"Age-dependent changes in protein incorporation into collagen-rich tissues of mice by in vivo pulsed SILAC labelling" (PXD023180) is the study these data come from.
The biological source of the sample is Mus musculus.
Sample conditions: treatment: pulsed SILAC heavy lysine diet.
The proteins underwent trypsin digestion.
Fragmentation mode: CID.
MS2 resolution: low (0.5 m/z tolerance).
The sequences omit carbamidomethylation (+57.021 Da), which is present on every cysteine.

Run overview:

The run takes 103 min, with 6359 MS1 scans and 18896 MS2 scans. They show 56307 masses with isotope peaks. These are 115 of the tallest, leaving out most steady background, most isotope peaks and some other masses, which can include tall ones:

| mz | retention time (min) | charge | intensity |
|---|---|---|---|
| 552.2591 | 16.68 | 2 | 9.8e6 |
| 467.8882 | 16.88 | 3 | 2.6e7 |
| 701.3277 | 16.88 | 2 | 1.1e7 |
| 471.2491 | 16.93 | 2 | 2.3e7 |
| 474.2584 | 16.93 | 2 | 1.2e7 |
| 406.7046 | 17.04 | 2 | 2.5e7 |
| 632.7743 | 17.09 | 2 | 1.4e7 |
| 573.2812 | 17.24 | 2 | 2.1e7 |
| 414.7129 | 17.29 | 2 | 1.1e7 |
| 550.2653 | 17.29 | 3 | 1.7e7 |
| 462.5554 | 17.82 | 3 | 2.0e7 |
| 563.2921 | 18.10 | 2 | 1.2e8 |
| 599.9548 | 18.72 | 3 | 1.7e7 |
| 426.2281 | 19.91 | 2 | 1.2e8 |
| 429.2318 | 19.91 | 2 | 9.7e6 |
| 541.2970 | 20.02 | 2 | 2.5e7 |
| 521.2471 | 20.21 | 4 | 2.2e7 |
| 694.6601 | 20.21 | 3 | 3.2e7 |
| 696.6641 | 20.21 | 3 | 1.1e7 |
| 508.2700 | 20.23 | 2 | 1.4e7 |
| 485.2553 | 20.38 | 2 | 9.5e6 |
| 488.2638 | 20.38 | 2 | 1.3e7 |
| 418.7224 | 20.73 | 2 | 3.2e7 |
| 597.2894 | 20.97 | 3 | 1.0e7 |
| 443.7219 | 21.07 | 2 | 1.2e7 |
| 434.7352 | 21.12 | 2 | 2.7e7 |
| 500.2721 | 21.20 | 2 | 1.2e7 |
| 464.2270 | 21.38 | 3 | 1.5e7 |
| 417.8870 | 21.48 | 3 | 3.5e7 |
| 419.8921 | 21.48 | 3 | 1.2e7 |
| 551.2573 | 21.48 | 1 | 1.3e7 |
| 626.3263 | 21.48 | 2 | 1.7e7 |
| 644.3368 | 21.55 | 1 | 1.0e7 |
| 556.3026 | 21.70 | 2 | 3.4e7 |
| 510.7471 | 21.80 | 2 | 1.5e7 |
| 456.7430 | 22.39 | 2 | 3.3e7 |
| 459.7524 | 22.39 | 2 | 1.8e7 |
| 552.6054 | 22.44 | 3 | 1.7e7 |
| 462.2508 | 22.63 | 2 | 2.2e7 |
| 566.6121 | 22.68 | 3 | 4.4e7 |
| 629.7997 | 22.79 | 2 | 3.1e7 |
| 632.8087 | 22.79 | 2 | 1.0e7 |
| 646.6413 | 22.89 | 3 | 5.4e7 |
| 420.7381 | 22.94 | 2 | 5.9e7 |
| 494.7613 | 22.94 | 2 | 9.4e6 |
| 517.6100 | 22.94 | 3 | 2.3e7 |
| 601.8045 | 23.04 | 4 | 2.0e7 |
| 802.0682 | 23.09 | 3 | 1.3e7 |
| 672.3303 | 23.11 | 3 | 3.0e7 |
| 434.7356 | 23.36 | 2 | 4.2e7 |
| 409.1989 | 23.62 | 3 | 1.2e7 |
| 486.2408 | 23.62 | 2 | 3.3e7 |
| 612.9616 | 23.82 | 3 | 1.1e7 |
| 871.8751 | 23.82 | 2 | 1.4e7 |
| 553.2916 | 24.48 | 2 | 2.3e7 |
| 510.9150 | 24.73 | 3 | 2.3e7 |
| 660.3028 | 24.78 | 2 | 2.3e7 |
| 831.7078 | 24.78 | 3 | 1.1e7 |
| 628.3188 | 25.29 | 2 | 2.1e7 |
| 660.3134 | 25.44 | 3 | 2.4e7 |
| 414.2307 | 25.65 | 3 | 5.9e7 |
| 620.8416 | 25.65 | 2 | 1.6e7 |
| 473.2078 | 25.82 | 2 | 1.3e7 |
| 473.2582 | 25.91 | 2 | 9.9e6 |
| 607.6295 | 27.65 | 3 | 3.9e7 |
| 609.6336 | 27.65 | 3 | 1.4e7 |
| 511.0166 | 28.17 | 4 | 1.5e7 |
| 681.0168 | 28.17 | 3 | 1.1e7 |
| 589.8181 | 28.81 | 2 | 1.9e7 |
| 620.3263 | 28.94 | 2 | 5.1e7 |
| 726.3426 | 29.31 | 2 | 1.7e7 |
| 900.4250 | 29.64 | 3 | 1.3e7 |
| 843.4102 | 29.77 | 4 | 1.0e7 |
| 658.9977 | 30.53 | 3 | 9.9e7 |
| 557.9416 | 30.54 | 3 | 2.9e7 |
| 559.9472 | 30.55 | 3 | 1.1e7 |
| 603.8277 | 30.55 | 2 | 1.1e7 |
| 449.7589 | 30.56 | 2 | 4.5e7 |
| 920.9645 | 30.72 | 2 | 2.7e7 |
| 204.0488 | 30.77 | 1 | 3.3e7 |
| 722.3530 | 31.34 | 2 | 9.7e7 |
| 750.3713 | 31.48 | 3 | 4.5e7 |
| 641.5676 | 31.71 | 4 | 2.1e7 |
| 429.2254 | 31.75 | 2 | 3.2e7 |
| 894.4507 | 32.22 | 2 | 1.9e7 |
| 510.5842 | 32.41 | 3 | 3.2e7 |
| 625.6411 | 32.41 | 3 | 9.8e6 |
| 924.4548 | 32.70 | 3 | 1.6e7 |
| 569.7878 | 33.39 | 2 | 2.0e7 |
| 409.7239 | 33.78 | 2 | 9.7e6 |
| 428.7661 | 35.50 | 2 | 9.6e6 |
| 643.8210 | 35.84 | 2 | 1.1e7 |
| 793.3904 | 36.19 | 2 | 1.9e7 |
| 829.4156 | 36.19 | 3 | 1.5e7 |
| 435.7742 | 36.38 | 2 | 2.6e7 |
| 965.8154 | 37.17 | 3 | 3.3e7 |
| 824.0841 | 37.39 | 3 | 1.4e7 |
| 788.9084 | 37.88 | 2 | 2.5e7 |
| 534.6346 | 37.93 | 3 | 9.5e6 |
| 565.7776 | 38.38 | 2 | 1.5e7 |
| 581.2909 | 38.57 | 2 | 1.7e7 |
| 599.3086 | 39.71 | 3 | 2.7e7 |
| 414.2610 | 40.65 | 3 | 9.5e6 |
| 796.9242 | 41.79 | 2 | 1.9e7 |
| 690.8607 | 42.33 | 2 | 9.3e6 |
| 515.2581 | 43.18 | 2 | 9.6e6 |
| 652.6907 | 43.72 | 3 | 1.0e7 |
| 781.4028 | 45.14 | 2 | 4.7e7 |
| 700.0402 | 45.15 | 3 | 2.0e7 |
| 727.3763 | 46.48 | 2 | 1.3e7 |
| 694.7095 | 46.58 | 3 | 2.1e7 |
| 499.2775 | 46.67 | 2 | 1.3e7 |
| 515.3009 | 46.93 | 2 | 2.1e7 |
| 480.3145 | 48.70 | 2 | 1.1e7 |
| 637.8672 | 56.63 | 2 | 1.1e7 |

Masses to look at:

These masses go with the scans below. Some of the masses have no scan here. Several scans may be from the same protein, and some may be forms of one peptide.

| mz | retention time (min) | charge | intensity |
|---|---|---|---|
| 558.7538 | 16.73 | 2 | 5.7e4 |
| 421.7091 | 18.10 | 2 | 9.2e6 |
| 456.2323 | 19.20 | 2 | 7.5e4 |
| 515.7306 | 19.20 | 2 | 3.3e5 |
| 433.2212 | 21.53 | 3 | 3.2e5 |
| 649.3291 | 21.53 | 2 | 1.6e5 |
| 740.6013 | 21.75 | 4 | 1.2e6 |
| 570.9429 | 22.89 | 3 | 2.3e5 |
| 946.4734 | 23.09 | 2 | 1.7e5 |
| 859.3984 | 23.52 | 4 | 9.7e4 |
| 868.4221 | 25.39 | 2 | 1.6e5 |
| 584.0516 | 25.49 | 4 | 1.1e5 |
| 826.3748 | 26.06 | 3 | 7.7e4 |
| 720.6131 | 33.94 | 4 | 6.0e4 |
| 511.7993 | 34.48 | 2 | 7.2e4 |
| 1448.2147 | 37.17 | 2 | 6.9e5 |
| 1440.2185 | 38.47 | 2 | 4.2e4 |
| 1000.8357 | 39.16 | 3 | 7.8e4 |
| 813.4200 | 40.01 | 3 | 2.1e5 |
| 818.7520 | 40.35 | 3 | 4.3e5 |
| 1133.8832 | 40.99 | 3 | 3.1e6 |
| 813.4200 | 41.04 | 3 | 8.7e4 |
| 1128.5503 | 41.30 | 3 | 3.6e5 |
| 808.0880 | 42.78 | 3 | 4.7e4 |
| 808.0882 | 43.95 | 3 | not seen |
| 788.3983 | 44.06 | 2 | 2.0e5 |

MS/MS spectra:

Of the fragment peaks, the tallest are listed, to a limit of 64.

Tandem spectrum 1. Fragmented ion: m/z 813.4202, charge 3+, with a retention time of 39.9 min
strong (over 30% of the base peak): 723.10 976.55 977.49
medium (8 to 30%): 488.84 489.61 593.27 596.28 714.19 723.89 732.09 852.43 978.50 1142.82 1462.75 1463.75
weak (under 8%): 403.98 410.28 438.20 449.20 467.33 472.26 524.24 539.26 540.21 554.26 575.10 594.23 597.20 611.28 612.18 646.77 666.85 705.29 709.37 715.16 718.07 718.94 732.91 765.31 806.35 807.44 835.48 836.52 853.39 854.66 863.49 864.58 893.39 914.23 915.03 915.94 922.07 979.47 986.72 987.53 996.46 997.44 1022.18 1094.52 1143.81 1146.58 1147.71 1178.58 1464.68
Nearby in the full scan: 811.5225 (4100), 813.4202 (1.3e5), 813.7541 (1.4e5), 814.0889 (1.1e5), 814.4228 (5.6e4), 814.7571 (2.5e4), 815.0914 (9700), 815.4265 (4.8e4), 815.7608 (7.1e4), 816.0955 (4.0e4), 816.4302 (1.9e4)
Annotated peaks: y10 at 976.55; y10 13C at 977.49; b17-H2O^2 at 723.10; b17^2 at 732.09; y10^2 at 488.84; y6 at 596.28; b17 at 1462.75; y25^2 at 1142.82; b17 13C at 1463.75; b8-H2O at 593.27; y5 at 539.26; b8 at 611.28; y21^2 at 986.72; b6 at 467.33; y9 at 863.49; y6 13C at 597.20; y8 at 806.35; y12 at 1146.58; y5 13C at 540.21; y9 13C at 864.58; b8 13C at 612.18; y7 at 709.37; b8-H2O 13C at 594.23; b21^2 at 922.07; b11 at 893.39; b7 at 524.24; b6-H2O at 449.20; b15^2 at 646.77; b14 at 1178.58; y12 13C at 1147.71; y8 13C at 807.44
Top hit: GPPGSAGSPGKDGLNGLP(+15.99)GPIGPP(+15.99)GPR
Reliability: 65%
Runners-up: none close
Source protein: Collagen alpha-1(I) chain (Col1a1, P11087), if the peptide is right

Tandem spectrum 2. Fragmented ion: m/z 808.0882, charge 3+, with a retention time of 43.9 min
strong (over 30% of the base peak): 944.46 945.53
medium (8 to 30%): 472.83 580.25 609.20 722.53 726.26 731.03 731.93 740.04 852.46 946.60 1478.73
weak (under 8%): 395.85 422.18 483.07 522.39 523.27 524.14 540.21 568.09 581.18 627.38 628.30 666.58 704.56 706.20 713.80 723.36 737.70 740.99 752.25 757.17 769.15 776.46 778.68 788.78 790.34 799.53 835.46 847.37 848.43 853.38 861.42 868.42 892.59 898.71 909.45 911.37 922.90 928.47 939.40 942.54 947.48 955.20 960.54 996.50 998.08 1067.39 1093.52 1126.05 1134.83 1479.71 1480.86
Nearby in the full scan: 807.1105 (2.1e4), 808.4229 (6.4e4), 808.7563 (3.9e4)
Annotated peaks: y10 at 944.46; y10 13C at 945.53; b17^2 at 740.04; y10^2 at 472.83; b17-H2O^2 at 731.03; b17 at 1478.73; y6 at 580.25; b8-H2O at 609.20; b17 13C at 1479.71; y5 at 523.27; y9 at 847.37; y8 at 790.34; b6 at 483.07; y6 13C at 581.18; b11 at 909.45; b7 at 540.21; y5 13C at 524.14; y9 13C at 848.43
Top hit: GPP(+15.99)GSAGSPGKDGLNGLPGPIGPPGPR
Reliability: 35%
Runners-up: none close
Source protein: Collagen alpha-1(I) chain (Col1a1, P11087), if the peptide is right

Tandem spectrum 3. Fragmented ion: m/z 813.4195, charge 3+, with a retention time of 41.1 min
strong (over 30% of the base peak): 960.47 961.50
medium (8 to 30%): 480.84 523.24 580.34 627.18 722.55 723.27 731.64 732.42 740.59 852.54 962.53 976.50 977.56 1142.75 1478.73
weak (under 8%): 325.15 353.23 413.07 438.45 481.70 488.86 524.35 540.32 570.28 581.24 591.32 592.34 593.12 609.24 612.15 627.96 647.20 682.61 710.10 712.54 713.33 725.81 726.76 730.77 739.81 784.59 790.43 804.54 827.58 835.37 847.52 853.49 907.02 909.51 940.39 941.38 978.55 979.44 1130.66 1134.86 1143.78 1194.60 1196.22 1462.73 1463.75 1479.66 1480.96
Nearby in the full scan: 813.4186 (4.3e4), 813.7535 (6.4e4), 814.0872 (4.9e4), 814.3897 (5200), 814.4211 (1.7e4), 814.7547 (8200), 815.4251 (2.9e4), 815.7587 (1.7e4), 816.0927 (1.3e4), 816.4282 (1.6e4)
Annotated peaks: y10 at 960.47; y10 13C at 961.50; y10^2 at 480.84; y6 at 580.34; b17 at 1478.73; b8 at 627.18; y25^2 at 1142.75; y5 at 523.24; b17^2 at 739.81; y8 at 790.43; y12 at 1130.66; b17 13C at 1479.66; b11 at 909.51; b8-H2O at 609.24; y9 at 847.52; y6 13C at 581.24; b7 at 540.32; b4 at 325.15; b14 at 1194.60
Top hit: GPP(+15.99)GSAGSPGKDGLNGLP(+15.99)GPIGPPGPR
Reliability: 70%
Runners-up: none close
Source protein: Collagen alpha-1(I) chain (Col1a1, P11087), if the peptide is right

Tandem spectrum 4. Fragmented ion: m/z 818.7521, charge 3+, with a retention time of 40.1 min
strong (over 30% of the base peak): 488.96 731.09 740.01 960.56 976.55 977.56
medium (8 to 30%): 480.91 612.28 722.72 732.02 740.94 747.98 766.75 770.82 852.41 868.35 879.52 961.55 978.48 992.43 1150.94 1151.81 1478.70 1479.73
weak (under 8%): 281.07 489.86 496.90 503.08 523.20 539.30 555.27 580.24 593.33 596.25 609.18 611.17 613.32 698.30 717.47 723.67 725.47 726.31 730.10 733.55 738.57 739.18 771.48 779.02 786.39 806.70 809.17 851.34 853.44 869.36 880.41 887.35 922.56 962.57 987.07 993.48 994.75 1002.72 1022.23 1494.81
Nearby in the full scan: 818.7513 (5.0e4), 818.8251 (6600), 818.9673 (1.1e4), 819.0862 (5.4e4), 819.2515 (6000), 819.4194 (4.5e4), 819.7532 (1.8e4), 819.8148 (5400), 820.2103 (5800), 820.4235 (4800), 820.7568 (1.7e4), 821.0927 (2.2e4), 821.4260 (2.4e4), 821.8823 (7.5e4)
Annotated peaks: y10 at 976.55; y10 13C at 977.56; b17-H2O^2 at 731.09; y10^2 at 488.96; b17^2 at 740.01; y25^2 at 1150.94; y6 at 612.28; b17 at 1478.70; y9 at 879.52; y21^2 at 994.75; y5 at 555.27; b8 at 611.17; y9 13C at 880.41; b8-H2O at 593.33; y6 13C at 613.32; y7 at 725.47
Top hit: GPPGSAGSP(+15.99)GKDGLNGLPGPIGPP(+15.99)GP(+15.99)R
Reliability: 15%
Runners-up: GPPGSAGSP(+15.99)GKDGLNGLPGPIGP(+15.99)P(+15.99)GPR [15%]
Too few site-determining ions to place the modification firmly.
Source protein: Collagen alpha-1(I) chain (Col1a1, P11087), if the peptide is right

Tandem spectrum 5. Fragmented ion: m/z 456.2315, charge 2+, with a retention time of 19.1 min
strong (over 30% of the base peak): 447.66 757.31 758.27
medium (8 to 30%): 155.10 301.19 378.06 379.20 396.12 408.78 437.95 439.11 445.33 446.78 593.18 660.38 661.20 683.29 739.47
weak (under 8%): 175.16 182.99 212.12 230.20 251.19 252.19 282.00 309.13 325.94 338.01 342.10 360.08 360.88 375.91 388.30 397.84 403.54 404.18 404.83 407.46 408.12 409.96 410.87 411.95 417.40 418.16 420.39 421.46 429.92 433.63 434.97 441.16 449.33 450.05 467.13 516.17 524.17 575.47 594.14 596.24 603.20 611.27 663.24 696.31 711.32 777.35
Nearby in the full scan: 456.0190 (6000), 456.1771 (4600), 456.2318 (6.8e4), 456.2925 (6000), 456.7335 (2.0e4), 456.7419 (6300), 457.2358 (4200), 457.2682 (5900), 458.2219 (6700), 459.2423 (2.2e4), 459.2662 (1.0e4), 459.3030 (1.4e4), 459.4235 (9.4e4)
Annotated peaks: y9 at 757.31; y9 13C at 758.27; precursor-H2O^2 at 447.66; a6 at 439.11; y8 at 660.38; b2 at 155.10; y9^2 at 379.20; y3 at 301.19; y5 at 445.33; b5-H2O at 378.06; b8-H2O at 593.18; y8 13C at 661.20; b5 at 396.12; y7 at 603.20; b6 at 467.13; y6 at 516.17; y4 at 388.30; b3 at 252.19; b8 at 611.27; b8-H2O 13C at 594.14; b4 at 309.13; b7 at 524.17
Top hit: GPPGSAGSPGK
Reliability: 99%
Runners-up: none close
Source protein: Collagen alpha-1(I) chain (Col1a1, P11087)

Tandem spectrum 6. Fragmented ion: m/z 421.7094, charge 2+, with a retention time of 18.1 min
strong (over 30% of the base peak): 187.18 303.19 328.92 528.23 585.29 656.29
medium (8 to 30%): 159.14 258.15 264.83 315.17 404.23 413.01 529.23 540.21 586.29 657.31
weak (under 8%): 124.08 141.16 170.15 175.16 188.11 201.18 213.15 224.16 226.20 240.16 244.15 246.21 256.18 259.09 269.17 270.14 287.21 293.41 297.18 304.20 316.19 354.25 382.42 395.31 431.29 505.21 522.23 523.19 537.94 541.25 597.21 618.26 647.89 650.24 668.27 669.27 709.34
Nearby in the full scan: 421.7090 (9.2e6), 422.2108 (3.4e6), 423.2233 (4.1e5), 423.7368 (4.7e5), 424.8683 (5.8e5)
Annotated peaks: y7^2 at 328.92; y6 at 585.29; y7 at 656.29; y5 at 528.23; b2 at 187.18; y3 at 303.19; y5^2 at 264.83; precursor-H2O^2 at 413.01; y7 13C at 657.31; b3 at 258.15; y6 13C at 586.29; b4 at 315.17; y5 13C at 529.23; b6 at 540.21; a2 at 159.14; y6^2 at 293.41; y1 at 175.16; b6 13C at 541.25; b8 at 668.27; y2 at 246.21; b6-NH3 at 523.19; y4 at 431.29; a4 at 287.21; b4-H2O at 297.18; b6-H2O at 522.23; b8 13C at 669.27
Top hit: GEAGPQGAR
Reliability: 99%
Runners-up: none close
Source protein: Collagen alpha-1(I) chain (Col1a1, P11087)

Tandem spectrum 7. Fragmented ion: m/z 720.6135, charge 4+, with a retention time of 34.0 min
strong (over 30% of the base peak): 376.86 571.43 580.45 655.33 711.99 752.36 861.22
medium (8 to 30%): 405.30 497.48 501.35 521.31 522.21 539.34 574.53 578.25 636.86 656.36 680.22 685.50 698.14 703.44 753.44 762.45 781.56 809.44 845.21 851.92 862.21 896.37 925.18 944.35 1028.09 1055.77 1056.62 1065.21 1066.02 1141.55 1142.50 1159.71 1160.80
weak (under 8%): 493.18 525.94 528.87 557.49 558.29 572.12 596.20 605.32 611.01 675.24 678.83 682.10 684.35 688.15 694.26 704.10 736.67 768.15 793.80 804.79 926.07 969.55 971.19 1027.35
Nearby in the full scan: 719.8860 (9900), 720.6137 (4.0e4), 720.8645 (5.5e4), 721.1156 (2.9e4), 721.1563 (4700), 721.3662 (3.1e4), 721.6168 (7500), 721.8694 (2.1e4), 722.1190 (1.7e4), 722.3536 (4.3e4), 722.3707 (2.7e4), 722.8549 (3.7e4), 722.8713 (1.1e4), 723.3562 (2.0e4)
Annotated peaks: y19^2 at 861.22; y8^2 at 376.86; y8 at 752.36; y7 at 655.33; b14^2 at 580.45; y8 13C at 753.44; b6-H2O at 521.31; y11^2 at 497.48; y19^3 at 574.53; y9^2 at 405.30; y26^2 at 1142.50; b7-H2O at 578.25; y5 at 501.35; y7 13C at 656.36; y21^2 at 925.18; b14-H2O at 1141.55; y10 or y20^2 at 896.37; b22^2 at 944.35; b6-H2O 13C at 522.21; b6 at 539.34; y9 at 809.44; b14 at 1159.71; y12^2 at 525.94; b7 at 596.20
Top hit: GLTGPIGPP(+15.99)GPAGAP(+15.99)GDKGEAGPSGPPGPTGAR
Reliability: 35%
Runners-up: none close
Source protein: Collagen alpha-1(I) chain (Col1a1, P11087), if the peptide is right

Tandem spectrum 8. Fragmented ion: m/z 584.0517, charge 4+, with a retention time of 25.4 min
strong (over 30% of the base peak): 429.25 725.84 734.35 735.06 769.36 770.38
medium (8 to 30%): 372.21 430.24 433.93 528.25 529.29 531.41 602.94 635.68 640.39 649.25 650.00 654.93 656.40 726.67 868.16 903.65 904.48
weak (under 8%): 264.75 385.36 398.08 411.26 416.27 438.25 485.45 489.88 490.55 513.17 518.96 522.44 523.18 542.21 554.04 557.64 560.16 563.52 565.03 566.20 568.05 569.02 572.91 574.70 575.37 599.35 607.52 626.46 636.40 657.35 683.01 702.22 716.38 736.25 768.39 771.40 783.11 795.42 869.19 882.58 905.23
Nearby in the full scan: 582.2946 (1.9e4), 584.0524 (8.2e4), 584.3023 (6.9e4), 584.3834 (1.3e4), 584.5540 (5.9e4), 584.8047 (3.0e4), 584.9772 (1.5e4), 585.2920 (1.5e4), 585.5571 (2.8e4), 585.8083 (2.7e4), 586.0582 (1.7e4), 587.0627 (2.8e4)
Annotated peaks: b16^2 at 734.35; y9 at 769.36; y5 at 429.25; y9 13C at 770.38; b20^2 at 903.65; y10^2 at 433.93; y6 at 528.25; y8 at 656.40; b14^2 at 649.25; b21^3 at 635.68; b19^2 at 868.16; b14-H2O^2 or y21^3 at 640.39; y4 at 372.21; y5 13C at 430.24; b22^3 at 654.93; y8 13C at 657.35; y7 at 599.35; y5-H2O at 411.26; y13^2 at 575.37; b5 at 416.27; b9-NH3 at 768.39
Top hit: GTAGEP(+15.99)GKAGERGLP(+15.99)GPP(+15.99)GAVGPAGK
Reliability: 60%
Runners-up: none close
Source protein: Collagen alpha-1(I) chain (Col1a1, P11087), if the peptide is right

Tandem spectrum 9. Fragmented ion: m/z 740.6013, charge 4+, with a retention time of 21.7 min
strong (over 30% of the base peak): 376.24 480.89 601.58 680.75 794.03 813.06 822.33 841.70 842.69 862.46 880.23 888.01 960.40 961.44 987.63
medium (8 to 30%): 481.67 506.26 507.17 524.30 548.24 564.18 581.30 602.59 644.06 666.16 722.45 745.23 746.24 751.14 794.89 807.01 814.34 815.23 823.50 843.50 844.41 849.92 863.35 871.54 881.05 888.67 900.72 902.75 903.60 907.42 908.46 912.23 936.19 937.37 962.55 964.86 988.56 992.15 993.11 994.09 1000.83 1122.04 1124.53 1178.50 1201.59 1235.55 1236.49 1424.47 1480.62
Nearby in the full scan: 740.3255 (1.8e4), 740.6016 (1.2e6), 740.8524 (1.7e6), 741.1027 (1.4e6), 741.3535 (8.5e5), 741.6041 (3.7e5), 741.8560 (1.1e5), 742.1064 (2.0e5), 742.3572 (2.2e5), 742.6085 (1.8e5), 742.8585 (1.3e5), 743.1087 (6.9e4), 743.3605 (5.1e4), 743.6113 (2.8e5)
Annotated peaks: y13^2 at 601.58; y10 at 960.40; b29^3 at 862.46; y27^3 at 813.06; y4 at 376.24; y10^2 at 480.89; y26^3 at 794.03; b20^2 at 880.23; b10 at 822.33; y10 13C at 961.44; b6 at 524.30; y6 at 548.24; b7-NH3 at 564.18; b23^2 at 1000.83; b28^2 at 1235.55; b22^2 or y21^2 at 964.86; y13 at 1201.59; b6-H2O at 506.26; b7 at 581.30
Top hit: GPSGPQGPSGPP(+15.99)GPKGNSGEP(+15.99)GAP(+15.99)GNKGDTGAK
Reliability: 35%
Runners-up: none close
Source protein: Collagen alpha-1(I) chain (Col1a1, P11087), if the peptide is right

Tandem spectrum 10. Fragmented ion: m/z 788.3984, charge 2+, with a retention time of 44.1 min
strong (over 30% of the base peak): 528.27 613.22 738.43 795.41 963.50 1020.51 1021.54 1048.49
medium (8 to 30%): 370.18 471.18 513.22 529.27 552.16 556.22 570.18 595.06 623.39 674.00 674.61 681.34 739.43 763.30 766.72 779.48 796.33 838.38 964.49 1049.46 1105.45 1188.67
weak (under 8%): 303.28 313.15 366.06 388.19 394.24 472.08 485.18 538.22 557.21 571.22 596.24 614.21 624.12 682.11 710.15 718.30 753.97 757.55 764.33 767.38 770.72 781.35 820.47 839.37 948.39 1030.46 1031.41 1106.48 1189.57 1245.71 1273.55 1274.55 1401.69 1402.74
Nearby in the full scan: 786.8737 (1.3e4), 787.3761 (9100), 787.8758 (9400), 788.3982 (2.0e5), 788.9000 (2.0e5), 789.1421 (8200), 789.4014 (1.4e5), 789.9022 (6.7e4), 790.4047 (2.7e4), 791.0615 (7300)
Annotated peaks: y6 at 528.27; y8 at 738.43; y11 at 963.50; y12 at 1020.51; b12 at 1048.49; y9 at 795.41; b7 at 613.22; y12 13C at 1021.54; y16^2 at 674.00; y11 13C at 964.49; y14^2 at 595.06; y5 at 471.18; b12 13C at 1049.46; b6 at 556.22; y15^2 or y7-H2O at 623.39; y6 13C at 529.27; b10 at 838.38; precursor-H2O^2 at 779.48; y9 13C at 796.33; b4-H2O at 370.18; y14 at 1188.67; b13 at 1105.45; b9-H2O at 763.30; y8 13C at 739.43; b6-H2O at 538.22; b7 13C at 614.21; b17 at 1401.69; b10-H2O at 820.47; b12-H2O at 1030.46; b4 at 388.19; b10 13C at 839.37; b3-H2O at 313.15; b6 13C at 557.21; y14 13C at 1189.57; y5 13C at 472.08; b15 at 1273.55; b5 at 485.18; y15 at 1245.71; b12-H2O 13C at 1031.41; b8 at 710.15; b9 at 781.35; b13 13C at 1106.48; b17 13C at 1402.74; b15 13C at 1274.55
Top hit: (+43.01)-GETGPAGPAGPIGPAGAR
Reliability: 85%
Runners-up: none close
Source protein: Collagen alpha-1(I) chain (Col1a1, P11087)

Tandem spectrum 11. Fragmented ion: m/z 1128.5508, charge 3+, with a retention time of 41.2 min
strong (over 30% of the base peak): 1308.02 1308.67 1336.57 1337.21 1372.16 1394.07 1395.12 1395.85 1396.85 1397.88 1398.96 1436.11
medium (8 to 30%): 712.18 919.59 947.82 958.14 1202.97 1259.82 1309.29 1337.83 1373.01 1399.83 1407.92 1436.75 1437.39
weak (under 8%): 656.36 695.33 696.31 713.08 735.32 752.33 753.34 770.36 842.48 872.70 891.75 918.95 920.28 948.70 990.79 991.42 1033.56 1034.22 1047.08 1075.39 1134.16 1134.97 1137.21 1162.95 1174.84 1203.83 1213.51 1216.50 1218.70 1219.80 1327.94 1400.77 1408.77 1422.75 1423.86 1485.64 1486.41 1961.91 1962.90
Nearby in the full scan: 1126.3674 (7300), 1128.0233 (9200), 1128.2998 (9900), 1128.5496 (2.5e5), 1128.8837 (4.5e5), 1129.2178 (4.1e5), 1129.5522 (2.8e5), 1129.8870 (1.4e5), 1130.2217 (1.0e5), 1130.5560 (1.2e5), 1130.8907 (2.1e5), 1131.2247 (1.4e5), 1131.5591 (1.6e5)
Annotated peaks: y29^2 at 1308.02; y30^2 at 1336.57; y15-NH3 at 1308.67; y33^2 at 1436.11; y31^2 at 1372.16; y16^2 at 712.18; y27^2 at 1202.97; y21^2 at 947.82; y24^2 at 1075.39; b10-NH3 at 753.34; y20^2 at 918.95; b10-H2O at 752.33; y9 at 842.48; b9-NH3 at 696.31; y16 at 1422.75; y7 at 656.36; b10 at 770.36; b23 13C at 1962.90; y16 13C at 1423.86; b23 at 1961.91
Top hit: GNDGAVGAAGPP(+15.99)GPTGPTGPP(+15.99)GFPGAVGAKGEAGPQGAR
Reliability: 30%
Runners-up: none close
Source protein: Collagen alpha-1(I) chain (Col1a1, P11087), if the peptide is right

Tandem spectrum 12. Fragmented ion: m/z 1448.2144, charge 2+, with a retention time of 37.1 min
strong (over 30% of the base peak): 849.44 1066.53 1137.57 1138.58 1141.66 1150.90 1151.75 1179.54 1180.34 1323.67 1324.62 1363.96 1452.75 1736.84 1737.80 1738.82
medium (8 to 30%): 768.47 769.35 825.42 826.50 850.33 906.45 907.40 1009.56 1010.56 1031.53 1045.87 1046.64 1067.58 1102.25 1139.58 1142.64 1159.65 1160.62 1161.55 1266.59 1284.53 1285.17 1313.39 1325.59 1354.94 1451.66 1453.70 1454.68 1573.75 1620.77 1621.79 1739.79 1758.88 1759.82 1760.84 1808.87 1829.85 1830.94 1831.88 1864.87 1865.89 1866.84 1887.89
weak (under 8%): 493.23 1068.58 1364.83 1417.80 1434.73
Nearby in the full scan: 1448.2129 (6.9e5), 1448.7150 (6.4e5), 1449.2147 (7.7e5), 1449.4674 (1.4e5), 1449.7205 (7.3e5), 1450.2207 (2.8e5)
Annotated peaks: y19 at 1736.84; y13 at 1137.57; y27^2 at 1179.54; y26^2 at 1150.90; y12 at 1066.53; y15 at 1323.67; b14-H2O at 1141.66; y16 at 1451.66; y12 13C at 1067.58; b14-H2O 13C at 1142.64; y21 13C at 1865.89; y11 at 1009.56; b14 at 1159.65; y8 at 768.47; y21 at 1864.87; y9 at 825.42; y11 13C at 1010.56; b20 at 1758.88; b12 at 1031.53; y9 13C at 826.50; y14 at 1266.59; b21 at 1829.85; y25^2 at 1102.25; y16-NH3 at 1434.73
Top hit: GLTGPIGPP(+15.99)GPAGAP(+15.99)GDKGEAGPSGPP(+15.99)GPTGAR
Reliability: 30%
Runners-up: none close
Source protein: Collagen alpha-1(I) chain (Col1a1, P11087), if the peptide is right

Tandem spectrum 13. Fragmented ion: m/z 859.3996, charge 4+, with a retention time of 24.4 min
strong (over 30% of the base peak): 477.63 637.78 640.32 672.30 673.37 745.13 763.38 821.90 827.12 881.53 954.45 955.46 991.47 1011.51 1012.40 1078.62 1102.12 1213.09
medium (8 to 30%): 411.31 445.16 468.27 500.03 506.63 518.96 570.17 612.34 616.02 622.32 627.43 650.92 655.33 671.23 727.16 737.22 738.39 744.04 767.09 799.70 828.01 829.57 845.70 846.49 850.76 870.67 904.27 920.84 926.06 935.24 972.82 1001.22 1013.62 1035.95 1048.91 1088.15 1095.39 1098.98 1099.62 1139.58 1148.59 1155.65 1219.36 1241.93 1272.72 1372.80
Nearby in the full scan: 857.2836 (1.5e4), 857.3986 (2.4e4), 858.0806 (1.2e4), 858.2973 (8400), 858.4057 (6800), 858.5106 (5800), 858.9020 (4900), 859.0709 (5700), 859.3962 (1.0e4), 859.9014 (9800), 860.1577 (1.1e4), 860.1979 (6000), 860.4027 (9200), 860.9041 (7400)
Annotated peaks: y10 at 954.45; y11 at 1011.51; y11 13C at 1012.40; y10 13C at 955.46; b21^3 at 637.78; b5 at 445.16; b26^2 at 1148.59; b13 at 1155.65; y12 at 1139.58; b25^2 at 1098.98
Top hit: GNSGEP(+15.99)GAP(+15.99)GNKGDTGAKGEPGATGVQGPP(+15.99)GPAGEEGK
Reliability: 15%
Runners-up: GNSGEP(+15.99)GAPGNKGDTGAKGEP(+15.99)GATGVQGPP(+15.99)GPAGEEGK [10%]; GNSGEPGAP(+15.99)GNKGDTGAKGEP(+15.99)GATGVQGPP(+15.99)GPAGEEGK [10%]
Too few site-determining ions to place the modification firmly.
Source protein: Collagen alpha-1(I) chain (Col1a1, P11087), if the peptide is right

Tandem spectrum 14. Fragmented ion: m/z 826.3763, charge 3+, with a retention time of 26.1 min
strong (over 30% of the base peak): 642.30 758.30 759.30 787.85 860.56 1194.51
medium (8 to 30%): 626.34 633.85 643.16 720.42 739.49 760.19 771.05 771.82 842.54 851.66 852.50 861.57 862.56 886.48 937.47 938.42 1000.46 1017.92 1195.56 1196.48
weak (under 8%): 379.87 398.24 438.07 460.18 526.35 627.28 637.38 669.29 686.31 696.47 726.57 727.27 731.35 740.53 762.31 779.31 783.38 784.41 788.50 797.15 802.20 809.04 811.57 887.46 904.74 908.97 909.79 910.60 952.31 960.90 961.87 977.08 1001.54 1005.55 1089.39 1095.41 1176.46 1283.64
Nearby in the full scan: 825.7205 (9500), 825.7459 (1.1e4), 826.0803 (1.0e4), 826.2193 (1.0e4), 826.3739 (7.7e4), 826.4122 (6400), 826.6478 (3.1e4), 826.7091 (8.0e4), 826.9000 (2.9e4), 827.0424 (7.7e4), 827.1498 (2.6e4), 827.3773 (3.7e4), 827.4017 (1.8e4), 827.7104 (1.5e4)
Annotated peaks: y7 at 758.30; y13^2 at 642.30; y7 13C at 759.30; b14 at 1194.51; b20^2 at 860.56; b14 13C at 1195.56; b11 at 937.47; y16^2 at 771.05; y9 at 886.48; b11 13C at 938.42; b20-H2O^2 at 851.66; y10 at 1000.46; b17^2 at 739.49; y4 at 460.18; y9 13C at 887.46; y13 at 1283.64; y10 13C at 1001.54; b5 at 398.24
Top hit: GDAGPAGPKGEP(+15.99)GSPGENGAP(+15.99)GQMGPR
Reliability: 35%
Runners-up: none close
Source protein: Collagen alpha-1(I) chain (Col1a1, P11087), if the peptide is right

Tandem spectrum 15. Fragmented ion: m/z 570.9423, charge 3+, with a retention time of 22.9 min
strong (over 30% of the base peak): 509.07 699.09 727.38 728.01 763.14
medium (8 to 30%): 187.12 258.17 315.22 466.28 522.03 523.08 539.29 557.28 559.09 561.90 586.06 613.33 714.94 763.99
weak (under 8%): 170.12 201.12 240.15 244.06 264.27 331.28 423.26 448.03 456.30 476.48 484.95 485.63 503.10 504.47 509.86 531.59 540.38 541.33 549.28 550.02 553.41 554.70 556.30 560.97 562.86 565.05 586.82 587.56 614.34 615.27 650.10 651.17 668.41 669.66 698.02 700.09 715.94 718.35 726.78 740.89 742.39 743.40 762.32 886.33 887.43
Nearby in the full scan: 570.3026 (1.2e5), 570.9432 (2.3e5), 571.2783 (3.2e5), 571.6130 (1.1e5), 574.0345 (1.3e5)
Compared with scan 6, the neutral mass is about 868.40 Da heavier. Shared peaks include that scan's b2, b3 and b4. Shifted by that mass, divided by the ion's charge: scan 6's y5^2 to 699.09 (y14^2 here), y6^2 to 727.38 (y15^2 here), y7^2 to 763.14 (y16^2 here).
Annotated peaks: y16^2 at 763.14; y14^2 at 699.09; y16^3 at 509.07; y15^2 at 727.38; y12^2 at 586.06; y5-NH3 at 539.29; y14^3 at 466.28; b2 at 187.12; y6 at 613.33; b3 at 258.17; y10^2 at 522.03; y11^2 at 557.28; b4 at 315.22; y5-NH3 13C at 540.38; y5 at 556.30; y6 13C at 614.34; y3 at 331.28; b3-H2O at 240.15; y7 at 742.39
Top hit: GEAGPQ(+0.98)GARGSEGPQGVR
Reliability: 75%
Runners-up: GEAGPQGARGSEGPQ(+0.98)GVR [20%]
Too few site-determining ions to place the modification firmly.
Source protein: Collagen alpha-1(I) chain (Col1a1, P11087)

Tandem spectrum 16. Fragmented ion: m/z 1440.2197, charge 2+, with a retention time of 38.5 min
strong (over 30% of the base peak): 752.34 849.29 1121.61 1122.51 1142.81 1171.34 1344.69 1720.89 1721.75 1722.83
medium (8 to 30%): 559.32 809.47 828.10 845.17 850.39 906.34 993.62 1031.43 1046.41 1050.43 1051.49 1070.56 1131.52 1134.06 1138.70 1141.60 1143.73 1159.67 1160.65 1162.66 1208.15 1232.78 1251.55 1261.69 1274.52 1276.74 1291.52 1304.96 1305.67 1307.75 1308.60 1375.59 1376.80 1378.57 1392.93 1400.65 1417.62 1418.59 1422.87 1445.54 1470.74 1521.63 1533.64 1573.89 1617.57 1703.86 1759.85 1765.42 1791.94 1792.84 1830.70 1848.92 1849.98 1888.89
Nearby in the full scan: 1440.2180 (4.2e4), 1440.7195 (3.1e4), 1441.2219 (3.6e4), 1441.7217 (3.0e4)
Annotated peaks: y19 at 1720.89; y19 13C at 1721.75; y26^2 at 1142.81; y13 at 1121.61; y8 at 752.34; y27^2 at 1171.34; y13 13C at 1122.51; y9 at 809.47; y11 at 993.62; y15 at 1307.75; b14-H2O at 1141.60; y21 13C at 1849.98; y12 at 1050.43; y20 at 1791.94; y21 at 1848.92; b14 at 1159.67; y15 13C at 1308.60; y19-NH3 at 1703.86; y30^2 at 1304.96; y20 13C at 1792.84; b14 13C at 1160.65; b13-H2O at 1070.56
Top hit: GLTGPIGPP(+15.99)GPAGAP(+15.99)GDKGEAGPSGPPGPTGAR
Reliability: 35%
Runners-up: none close
Source protein: Collagen alpha-1(I) chain (Col1a1, P11087), if the peptide is right

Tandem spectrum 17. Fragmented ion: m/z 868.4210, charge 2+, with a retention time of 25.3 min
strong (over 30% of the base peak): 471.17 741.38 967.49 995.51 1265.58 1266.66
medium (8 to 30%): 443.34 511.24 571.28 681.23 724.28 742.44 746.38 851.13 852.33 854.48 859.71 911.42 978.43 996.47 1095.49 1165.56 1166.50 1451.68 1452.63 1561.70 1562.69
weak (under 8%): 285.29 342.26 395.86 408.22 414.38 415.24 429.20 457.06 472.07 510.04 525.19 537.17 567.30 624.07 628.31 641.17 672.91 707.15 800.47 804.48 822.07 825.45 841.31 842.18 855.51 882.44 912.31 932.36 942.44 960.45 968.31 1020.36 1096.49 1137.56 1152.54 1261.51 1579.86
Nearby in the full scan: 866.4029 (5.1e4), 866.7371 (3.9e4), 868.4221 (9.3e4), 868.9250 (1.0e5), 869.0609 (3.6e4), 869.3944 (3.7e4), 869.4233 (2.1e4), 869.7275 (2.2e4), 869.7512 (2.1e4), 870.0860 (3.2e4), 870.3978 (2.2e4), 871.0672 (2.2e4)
Annotated peaks: y13 at 1265.58; y7 at 741.38; y13 13C at 1266.66; b11 at 995.51; b5 at 471.17; a11 at 967.49; b17 at 1561.70; b11 13C at 996.47; b17 13C at 1562.69; y7-NH3 at 724.28; y15 at 1451.68; y5 at 571.28; b13 at 1165.56; y7 13C at 742.44; y11 at 1095.49; a5 at 443.34; b13 13C at 1166.50; y8 at 854.48; b11-NH3 at 978.43; y9 at 911.42; y15 13C at 1452.63; precursor-H2O^2 at 859.71; b9 at 825.45; y6 at 628.31; y16^2 at 804.48; y11 13C at 1096.49; b5 13C at 472.07; b7 at 641.17; b10 at 882.44; b3 at 285.29; y9 13C at 912.31; y12 at 1152.54; y8 13C at 855.51; a13 at 1137.56; b4 at 342.26; b6-NH3 at 567.30
Top hit: GARGEP(+15.99)GPSGLP(+15.99)GPP(+15.99)GER
Reliability: 70%
Runners-up: none close
Source protein: Collagen alpha-1(I) chain (Col1a1, P11087), if the peptide is right

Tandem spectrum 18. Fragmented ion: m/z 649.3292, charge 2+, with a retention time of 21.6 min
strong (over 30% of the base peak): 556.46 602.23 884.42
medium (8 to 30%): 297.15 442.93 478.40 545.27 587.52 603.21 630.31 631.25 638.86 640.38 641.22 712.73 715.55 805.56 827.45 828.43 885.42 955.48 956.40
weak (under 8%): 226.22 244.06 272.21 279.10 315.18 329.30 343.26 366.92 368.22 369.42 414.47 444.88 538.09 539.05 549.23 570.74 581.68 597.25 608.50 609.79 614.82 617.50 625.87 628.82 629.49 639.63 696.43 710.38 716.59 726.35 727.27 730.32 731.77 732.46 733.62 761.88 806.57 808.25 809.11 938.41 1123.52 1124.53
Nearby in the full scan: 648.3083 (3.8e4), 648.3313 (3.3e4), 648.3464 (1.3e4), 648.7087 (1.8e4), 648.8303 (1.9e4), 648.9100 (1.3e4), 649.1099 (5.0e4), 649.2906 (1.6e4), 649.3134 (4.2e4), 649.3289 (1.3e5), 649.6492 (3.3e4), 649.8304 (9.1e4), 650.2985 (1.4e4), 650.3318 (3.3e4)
Annotated peaks: y12^2 at 556.46; y6 at 602.23; y9 at 884.42; y8 at 827.45; y10 at 955.48; precursor-H2O^2 at 640.38; y10^2 at 478.40; y10 13C at 956.40; y9 13C at 885.42; y8 13C at 828.43; y5 at 545.27; y9^2 at 442.93; y6 13C at 603.21; b3-H2O at 226.22; b8 at 696.43; y7 at 730.32; a4 at 315.18; b13 at 1123.52; b13 13C at 1124.53; y10-NH3 at 938.41; b3 at 244.06
Top hit: ADGVAGPKGPSGER
Reliability: 99%
Runners-up: none close
Source protein: Collagen alpha-1(I) chain (Col1a1, P11087)

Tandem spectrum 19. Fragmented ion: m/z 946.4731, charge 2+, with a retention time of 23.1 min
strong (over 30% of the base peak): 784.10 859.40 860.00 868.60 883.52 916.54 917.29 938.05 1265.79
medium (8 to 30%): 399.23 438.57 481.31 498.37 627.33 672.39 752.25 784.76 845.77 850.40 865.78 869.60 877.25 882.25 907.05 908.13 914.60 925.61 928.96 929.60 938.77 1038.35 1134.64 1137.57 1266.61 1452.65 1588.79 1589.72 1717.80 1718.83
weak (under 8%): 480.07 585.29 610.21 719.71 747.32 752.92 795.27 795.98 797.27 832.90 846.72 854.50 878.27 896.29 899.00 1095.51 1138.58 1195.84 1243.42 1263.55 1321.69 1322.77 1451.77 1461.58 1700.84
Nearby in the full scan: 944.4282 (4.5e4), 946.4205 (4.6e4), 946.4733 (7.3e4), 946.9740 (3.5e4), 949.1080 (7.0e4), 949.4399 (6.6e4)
Annotated peaks: y18^2 at 868.60; b18^2 or y18-H2O^2 at 859.40; y13 at 1265.79; b18 13C at 1718.83; b18 at 1717.80; b12-NH3 or y12-H2O at 1134.64; b17 at 1588.79; b6 at 627.33; y13 13C at 1266.61; b17 13C at 1589.72; b11 at 1038.35; b5 at 498.37; b5-NH3 at 481.31; y8 at 854.50; b18-NH3 at 1700.84; b8 at 797.27; b14 at 1321.69; y15 at 1451.77; b14 13C at 1322.77; y11 at 1095.51
Top hit: RGARGEP(+15.99)GPSGLP(+15.99)GPP(+15.99)GER
Reliability: 65%
Runners-up: none close
Source protein: Collagen alpha-1(I) chain (Col1a1, P11087), if the peptide is right

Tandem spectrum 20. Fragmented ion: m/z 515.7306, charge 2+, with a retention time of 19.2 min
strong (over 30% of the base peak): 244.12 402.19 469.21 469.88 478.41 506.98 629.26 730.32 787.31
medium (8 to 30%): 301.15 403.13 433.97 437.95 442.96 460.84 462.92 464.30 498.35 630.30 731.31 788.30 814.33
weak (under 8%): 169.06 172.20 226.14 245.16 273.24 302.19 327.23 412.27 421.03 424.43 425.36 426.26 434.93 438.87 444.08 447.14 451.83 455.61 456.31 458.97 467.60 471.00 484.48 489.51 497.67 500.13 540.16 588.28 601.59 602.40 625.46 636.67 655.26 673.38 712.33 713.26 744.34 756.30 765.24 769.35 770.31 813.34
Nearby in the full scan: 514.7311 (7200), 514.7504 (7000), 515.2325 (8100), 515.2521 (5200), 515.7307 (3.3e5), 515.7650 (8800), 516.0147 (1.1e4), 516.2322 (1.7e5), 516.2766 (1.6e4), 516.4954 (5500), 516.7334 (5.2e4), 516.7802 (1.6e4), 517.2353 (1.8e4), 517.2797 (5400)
Annotated peaks: b10^2 at 478.41; precursor-H2O^2 at 506.98; b6 at 629.26; b8 at 787.31; y5 at 402.19; b7 at 730.32; y3 at 244.12; y4 at 301.15; b8 13C at 788.30; b6 13C at 630.30; b7 13C at 731.31; y5 13C at 403.13; b7-H2O at 712.33; y3-H2O at 226.14; b8-H2O at 769.35; y8 at 744.34; y7 at 588.28; b2 at 172.20; b5 at 500.13
Top hit: NGDRGETGPAG
Reliability: 99%
Runners-up: none close
Source protein: Collagen alpha-1(I) chain (Col1a1, P11087)

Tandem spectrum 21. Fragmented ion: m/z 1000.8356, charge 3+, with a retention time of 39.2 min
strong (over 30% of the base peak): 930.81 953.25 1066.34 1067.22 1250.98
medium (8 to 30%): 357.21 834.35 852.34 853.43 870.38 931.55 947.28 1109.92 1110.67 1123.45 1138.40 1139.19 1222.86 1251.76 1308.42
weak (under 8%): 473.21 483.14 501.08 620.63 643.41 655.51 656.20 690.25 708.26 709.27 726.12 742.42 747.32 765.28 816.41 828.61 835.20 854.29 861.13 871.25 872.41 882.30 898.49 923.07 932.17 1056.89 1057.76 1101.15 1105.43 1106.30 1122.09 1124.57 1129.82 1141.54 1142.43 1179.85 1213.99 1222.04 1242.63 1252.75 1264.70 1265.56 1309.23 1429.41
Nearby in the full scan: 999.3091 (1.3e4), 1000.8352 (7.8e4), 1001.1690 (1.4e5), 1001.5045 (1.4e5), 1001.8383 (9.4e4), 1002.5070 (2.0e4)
Annotated peaks: y31^3 at 953.25; y22^2 at 1066.34; y19^2 at 930.81; y27^2 at 1250.98; y24^2 at 1138.40; y27^3 at 834.35; b11-H2O at 852.34; y28^2 at 1308.42; b11 at 870.38; y23^2 at 1109.92; b14-H2O at 1123.45; b14 at 1141.54; y4 at 473.21; y6 at 643.41; b6-H2O at 483.14; b11 13C at 871.25; b29^2 at 1264.70; b9-H2O at 708.26; b14-H2O 13C at 1124.57; b10-H2O at 765.28; b14 13C at 1142.43; y7 at 742.42; b9 at 726.12; b27^2 at 1179.85; b6 at 501.08; y9 at 898.49; y18^2 at 882.30; b9-H2O 13C at 709.27
Top hit: GSP(+15.99)GADGPAGSP(+15.99)GTPGPQGIAGQRGVVGLP(+15.99)GQR
Reliability: 70%
Runners-up: none close
Source protein: Collagen alpha-1(I) chain (Col1a1, P11087), if the peptide is right

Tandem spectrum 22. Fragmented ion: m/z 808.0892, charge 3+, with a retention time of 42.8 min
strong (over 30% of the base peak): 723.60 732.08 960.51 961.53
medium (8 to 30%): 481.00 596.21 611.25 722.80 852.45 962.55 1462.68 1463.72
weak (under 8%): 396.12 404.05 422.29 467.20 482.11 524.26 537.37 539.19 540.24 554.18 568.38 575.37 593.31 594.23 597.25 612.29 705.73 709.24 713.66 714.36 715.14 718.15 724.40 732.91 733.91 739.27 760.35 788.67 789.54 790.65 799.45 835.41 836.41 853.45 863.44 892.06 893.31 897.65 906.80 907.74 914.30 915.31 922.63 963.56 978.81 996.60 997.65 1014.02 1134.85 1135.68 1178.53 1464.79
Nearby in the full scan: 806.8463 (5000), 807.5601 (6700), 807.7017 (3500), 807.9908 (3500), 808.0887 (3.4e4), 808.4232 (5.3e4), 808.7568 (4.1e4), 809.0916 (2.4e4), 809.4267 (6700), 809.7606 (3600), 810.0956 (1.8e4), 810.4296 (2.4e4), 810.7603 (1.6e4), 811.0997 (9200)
Compared with scan 5, the neutral mass is about 1510.80 Da heavier. The peaks in common include scan 5's b6 and b8. Moved by the same mass, divided by the ion's charge: scan 5's y9^2 to 1134.85 (y25^2 here).
Annotated peaks: y10 at 960.51; y10 13C at 961.53; b17^2 at 732.08; y10^2 at 481.00; b17-H2O^2 at 722.80; b17 at 1462.68; y6 at 596.21; b8 at 611.25; b17 13C at 1463.72; b8-H2O at 593.31; y5 at 539.19; y25^2 at 1134.85; y9 at 863.44; y6 13C at 597.25; b6 at 467.20; b8-H2O 13C at 594.23; b14 at 1178.53; y5 13C at 540.24; b8 13C at 612.29
Top hit: GPPGSAGSPGKDGLNGLPGPIGPP(+15.99)GPR
Reliability: 65%
Runners-up: none close
Source protein: Collagen alpha-1(I) chain (Col1a1, P11087), if the peptide is right

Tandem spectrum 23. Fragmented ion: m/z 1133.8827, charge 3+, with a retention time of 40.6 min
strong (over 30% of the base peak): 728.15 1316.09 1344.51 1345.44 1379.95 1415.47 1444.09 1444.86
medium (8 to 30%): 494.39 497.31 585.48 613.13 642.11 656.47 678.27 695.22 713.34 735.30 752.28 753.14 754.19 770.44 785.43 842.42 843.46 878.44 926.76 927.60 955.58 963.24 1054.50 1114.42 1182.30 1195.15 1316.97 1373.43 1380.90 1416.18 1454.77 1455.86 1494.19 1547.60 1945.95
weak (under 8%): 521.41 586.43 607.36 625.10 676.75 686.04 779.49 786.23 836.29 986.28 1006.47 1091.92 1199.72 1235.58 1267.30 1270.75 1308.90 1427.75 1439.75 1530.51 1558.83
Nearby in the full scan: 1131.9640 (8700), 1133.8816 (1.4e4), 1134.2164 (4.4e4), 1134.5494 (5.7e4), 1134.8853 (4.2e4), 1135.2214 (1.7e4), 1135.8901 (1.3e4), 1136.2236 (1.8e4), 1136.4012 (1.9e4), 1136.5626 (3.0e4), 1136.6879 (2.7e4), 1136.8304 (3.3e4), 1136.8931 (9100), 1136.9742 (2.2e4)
Annotated peaks: none
Top hit: unknown

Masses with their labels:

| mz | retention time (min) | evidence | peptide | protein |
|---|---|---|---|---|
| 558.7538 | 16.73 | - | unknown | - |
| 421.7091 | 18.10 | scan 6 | GEAGPQGAR | Col1a1 |
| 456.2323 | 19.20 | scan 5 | GPPGSAGSPGK | Col1a1 |
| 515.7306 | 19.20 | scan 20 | NGDRGETGPAG | Col1a1 |
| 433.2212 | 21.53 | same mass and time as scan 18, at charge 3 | ADGVAGPKGPSGER | Col1a1 |
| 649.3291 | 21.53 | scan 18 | ADGVAGPKGPSGER | Col1a1 |
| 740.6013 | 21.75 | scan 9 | GPSGPQGPSGPP(+15.99)GPKGNSGEP(+15.99)GAP(+15.99)GNKGDTGAK (only a guess) | Col1a1, if the peptide is right |
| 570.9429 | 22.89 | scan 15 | GEAGPQ(+0.98)GARGSEGPQGVR (site uncertain) | Col1a1 |
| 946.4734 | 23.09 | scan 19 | RGARGEP(+15.99)GPSGLP(+15.99)GPP(+15.99)GER (uncertain) | Col1a1, if the peptide is right |
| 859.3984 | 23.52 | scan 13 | GNSGEP(+15.99)GAP(+15.99)GNKGDTGAKGEPGATGVQGPP(+15.99)GPAGEEGK (only a guess) | Col1a1, if the peptide is right |
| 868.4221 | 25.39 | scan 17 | GARGEP(+15.99)GPSGLP(+15.99)GPP(+15.99)GER (uncertain) | Col1a1, if the peptide is right |
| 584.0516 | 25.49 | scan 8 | GTAGEP(+15.99)GKAGERGLP(+15.99)GPP(+15.99)GAVGPAGK (uncertain) | Col1a1, if the peptide is right |
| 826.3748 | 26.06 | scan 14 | GDAGPAGPKGEP(+15.99)GSPGENGAP(+15.99)GQMGPR (only a guess) | Col1a1, if the peptide is right |
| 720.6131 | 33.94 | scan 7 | GLTGPIGPP(+15.99)GPAGAP(+15.99)GDKGEAGPSGPPGPTGAR (only a guess) | Col1a1, if the peptide is right |
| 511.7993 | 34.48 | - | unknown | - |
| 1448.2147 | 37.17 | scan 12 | GLTGPIGPP(+15.99)GPAGAP(+15.99)GDKGEAGPSGPP(+15.99)GPTGAR (only a guess) | Col1a1, if the peptide is right |
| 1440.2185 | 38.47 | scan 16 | GLTGPIGPP(+15.99)GPAGAP(+15.99)GDKGEAGPSGPPGPTGAR (only a guess) | Col1a1, if the peptide is right |
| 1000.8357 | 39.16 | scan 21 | GSP(+15.99)GADGPAGSP(+15.99)GTPGPQGIAGQRGVVGLP(+15.99)GQR (uncertain) | Col1a1, if the peptide is right |
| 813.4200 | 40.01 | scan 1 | GPPGSAGSPGKDGLNGLP(+15.99)GPIGPP(+15.99)GPR (uncertain) | Col1a1, if the peptide is right |
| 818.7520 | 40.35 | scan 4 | GPPGSAGSP(+15.99)GKDGLNGLPGPIGPP(+15.99)GP(+15.99)R (only a guess) | Col1a1, if the peptide is right |
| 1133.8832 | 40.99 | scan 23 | unknown | - |
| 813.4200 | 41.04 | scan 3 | GPP(+15.99)GSAGSPGKDGLNGLP(+15.99)GPIGPPGPR (uncertain) | Col1a1, if the peptide is right |
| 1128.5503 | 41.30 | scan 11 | GNDGAVGAAGPP(+15.99)GPTGPTGPP(+15.99)GFPGAVGAKGEAGPQGAR (only a guess) | Col1a1, if the peptide is right |
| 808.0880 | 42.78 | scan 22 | GPPGSAGSPGKDGLNGLPGPIGPP(+15.99)GPR (uncertain) | Col1a1, if the peptide is right |
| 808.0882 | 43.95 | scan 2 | GPP(+15.99)GSAGSPGKDGLNGLPGPIGPPGPR (only a guess) | Col1a1, if the peptide is right |
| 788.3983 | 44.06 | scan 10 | (+43.01)-GETGPAGPAGPIGPAGAR | Col1a1 |

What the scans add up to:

- Scans 5, 6, 10, 15, 18 and 20: 6 peptides of Collagen alpha-1(I) chain (Col1a1, P11087). These scans cover residues 342-359, 487-500, 1052-1073 and 1131-1141 of its 1453 residues. Scans 1, 2, 3, 4, 7, 8, 9, 11, 12, 13, 14, 16, 17, 19, 21 and 22 may belong here too.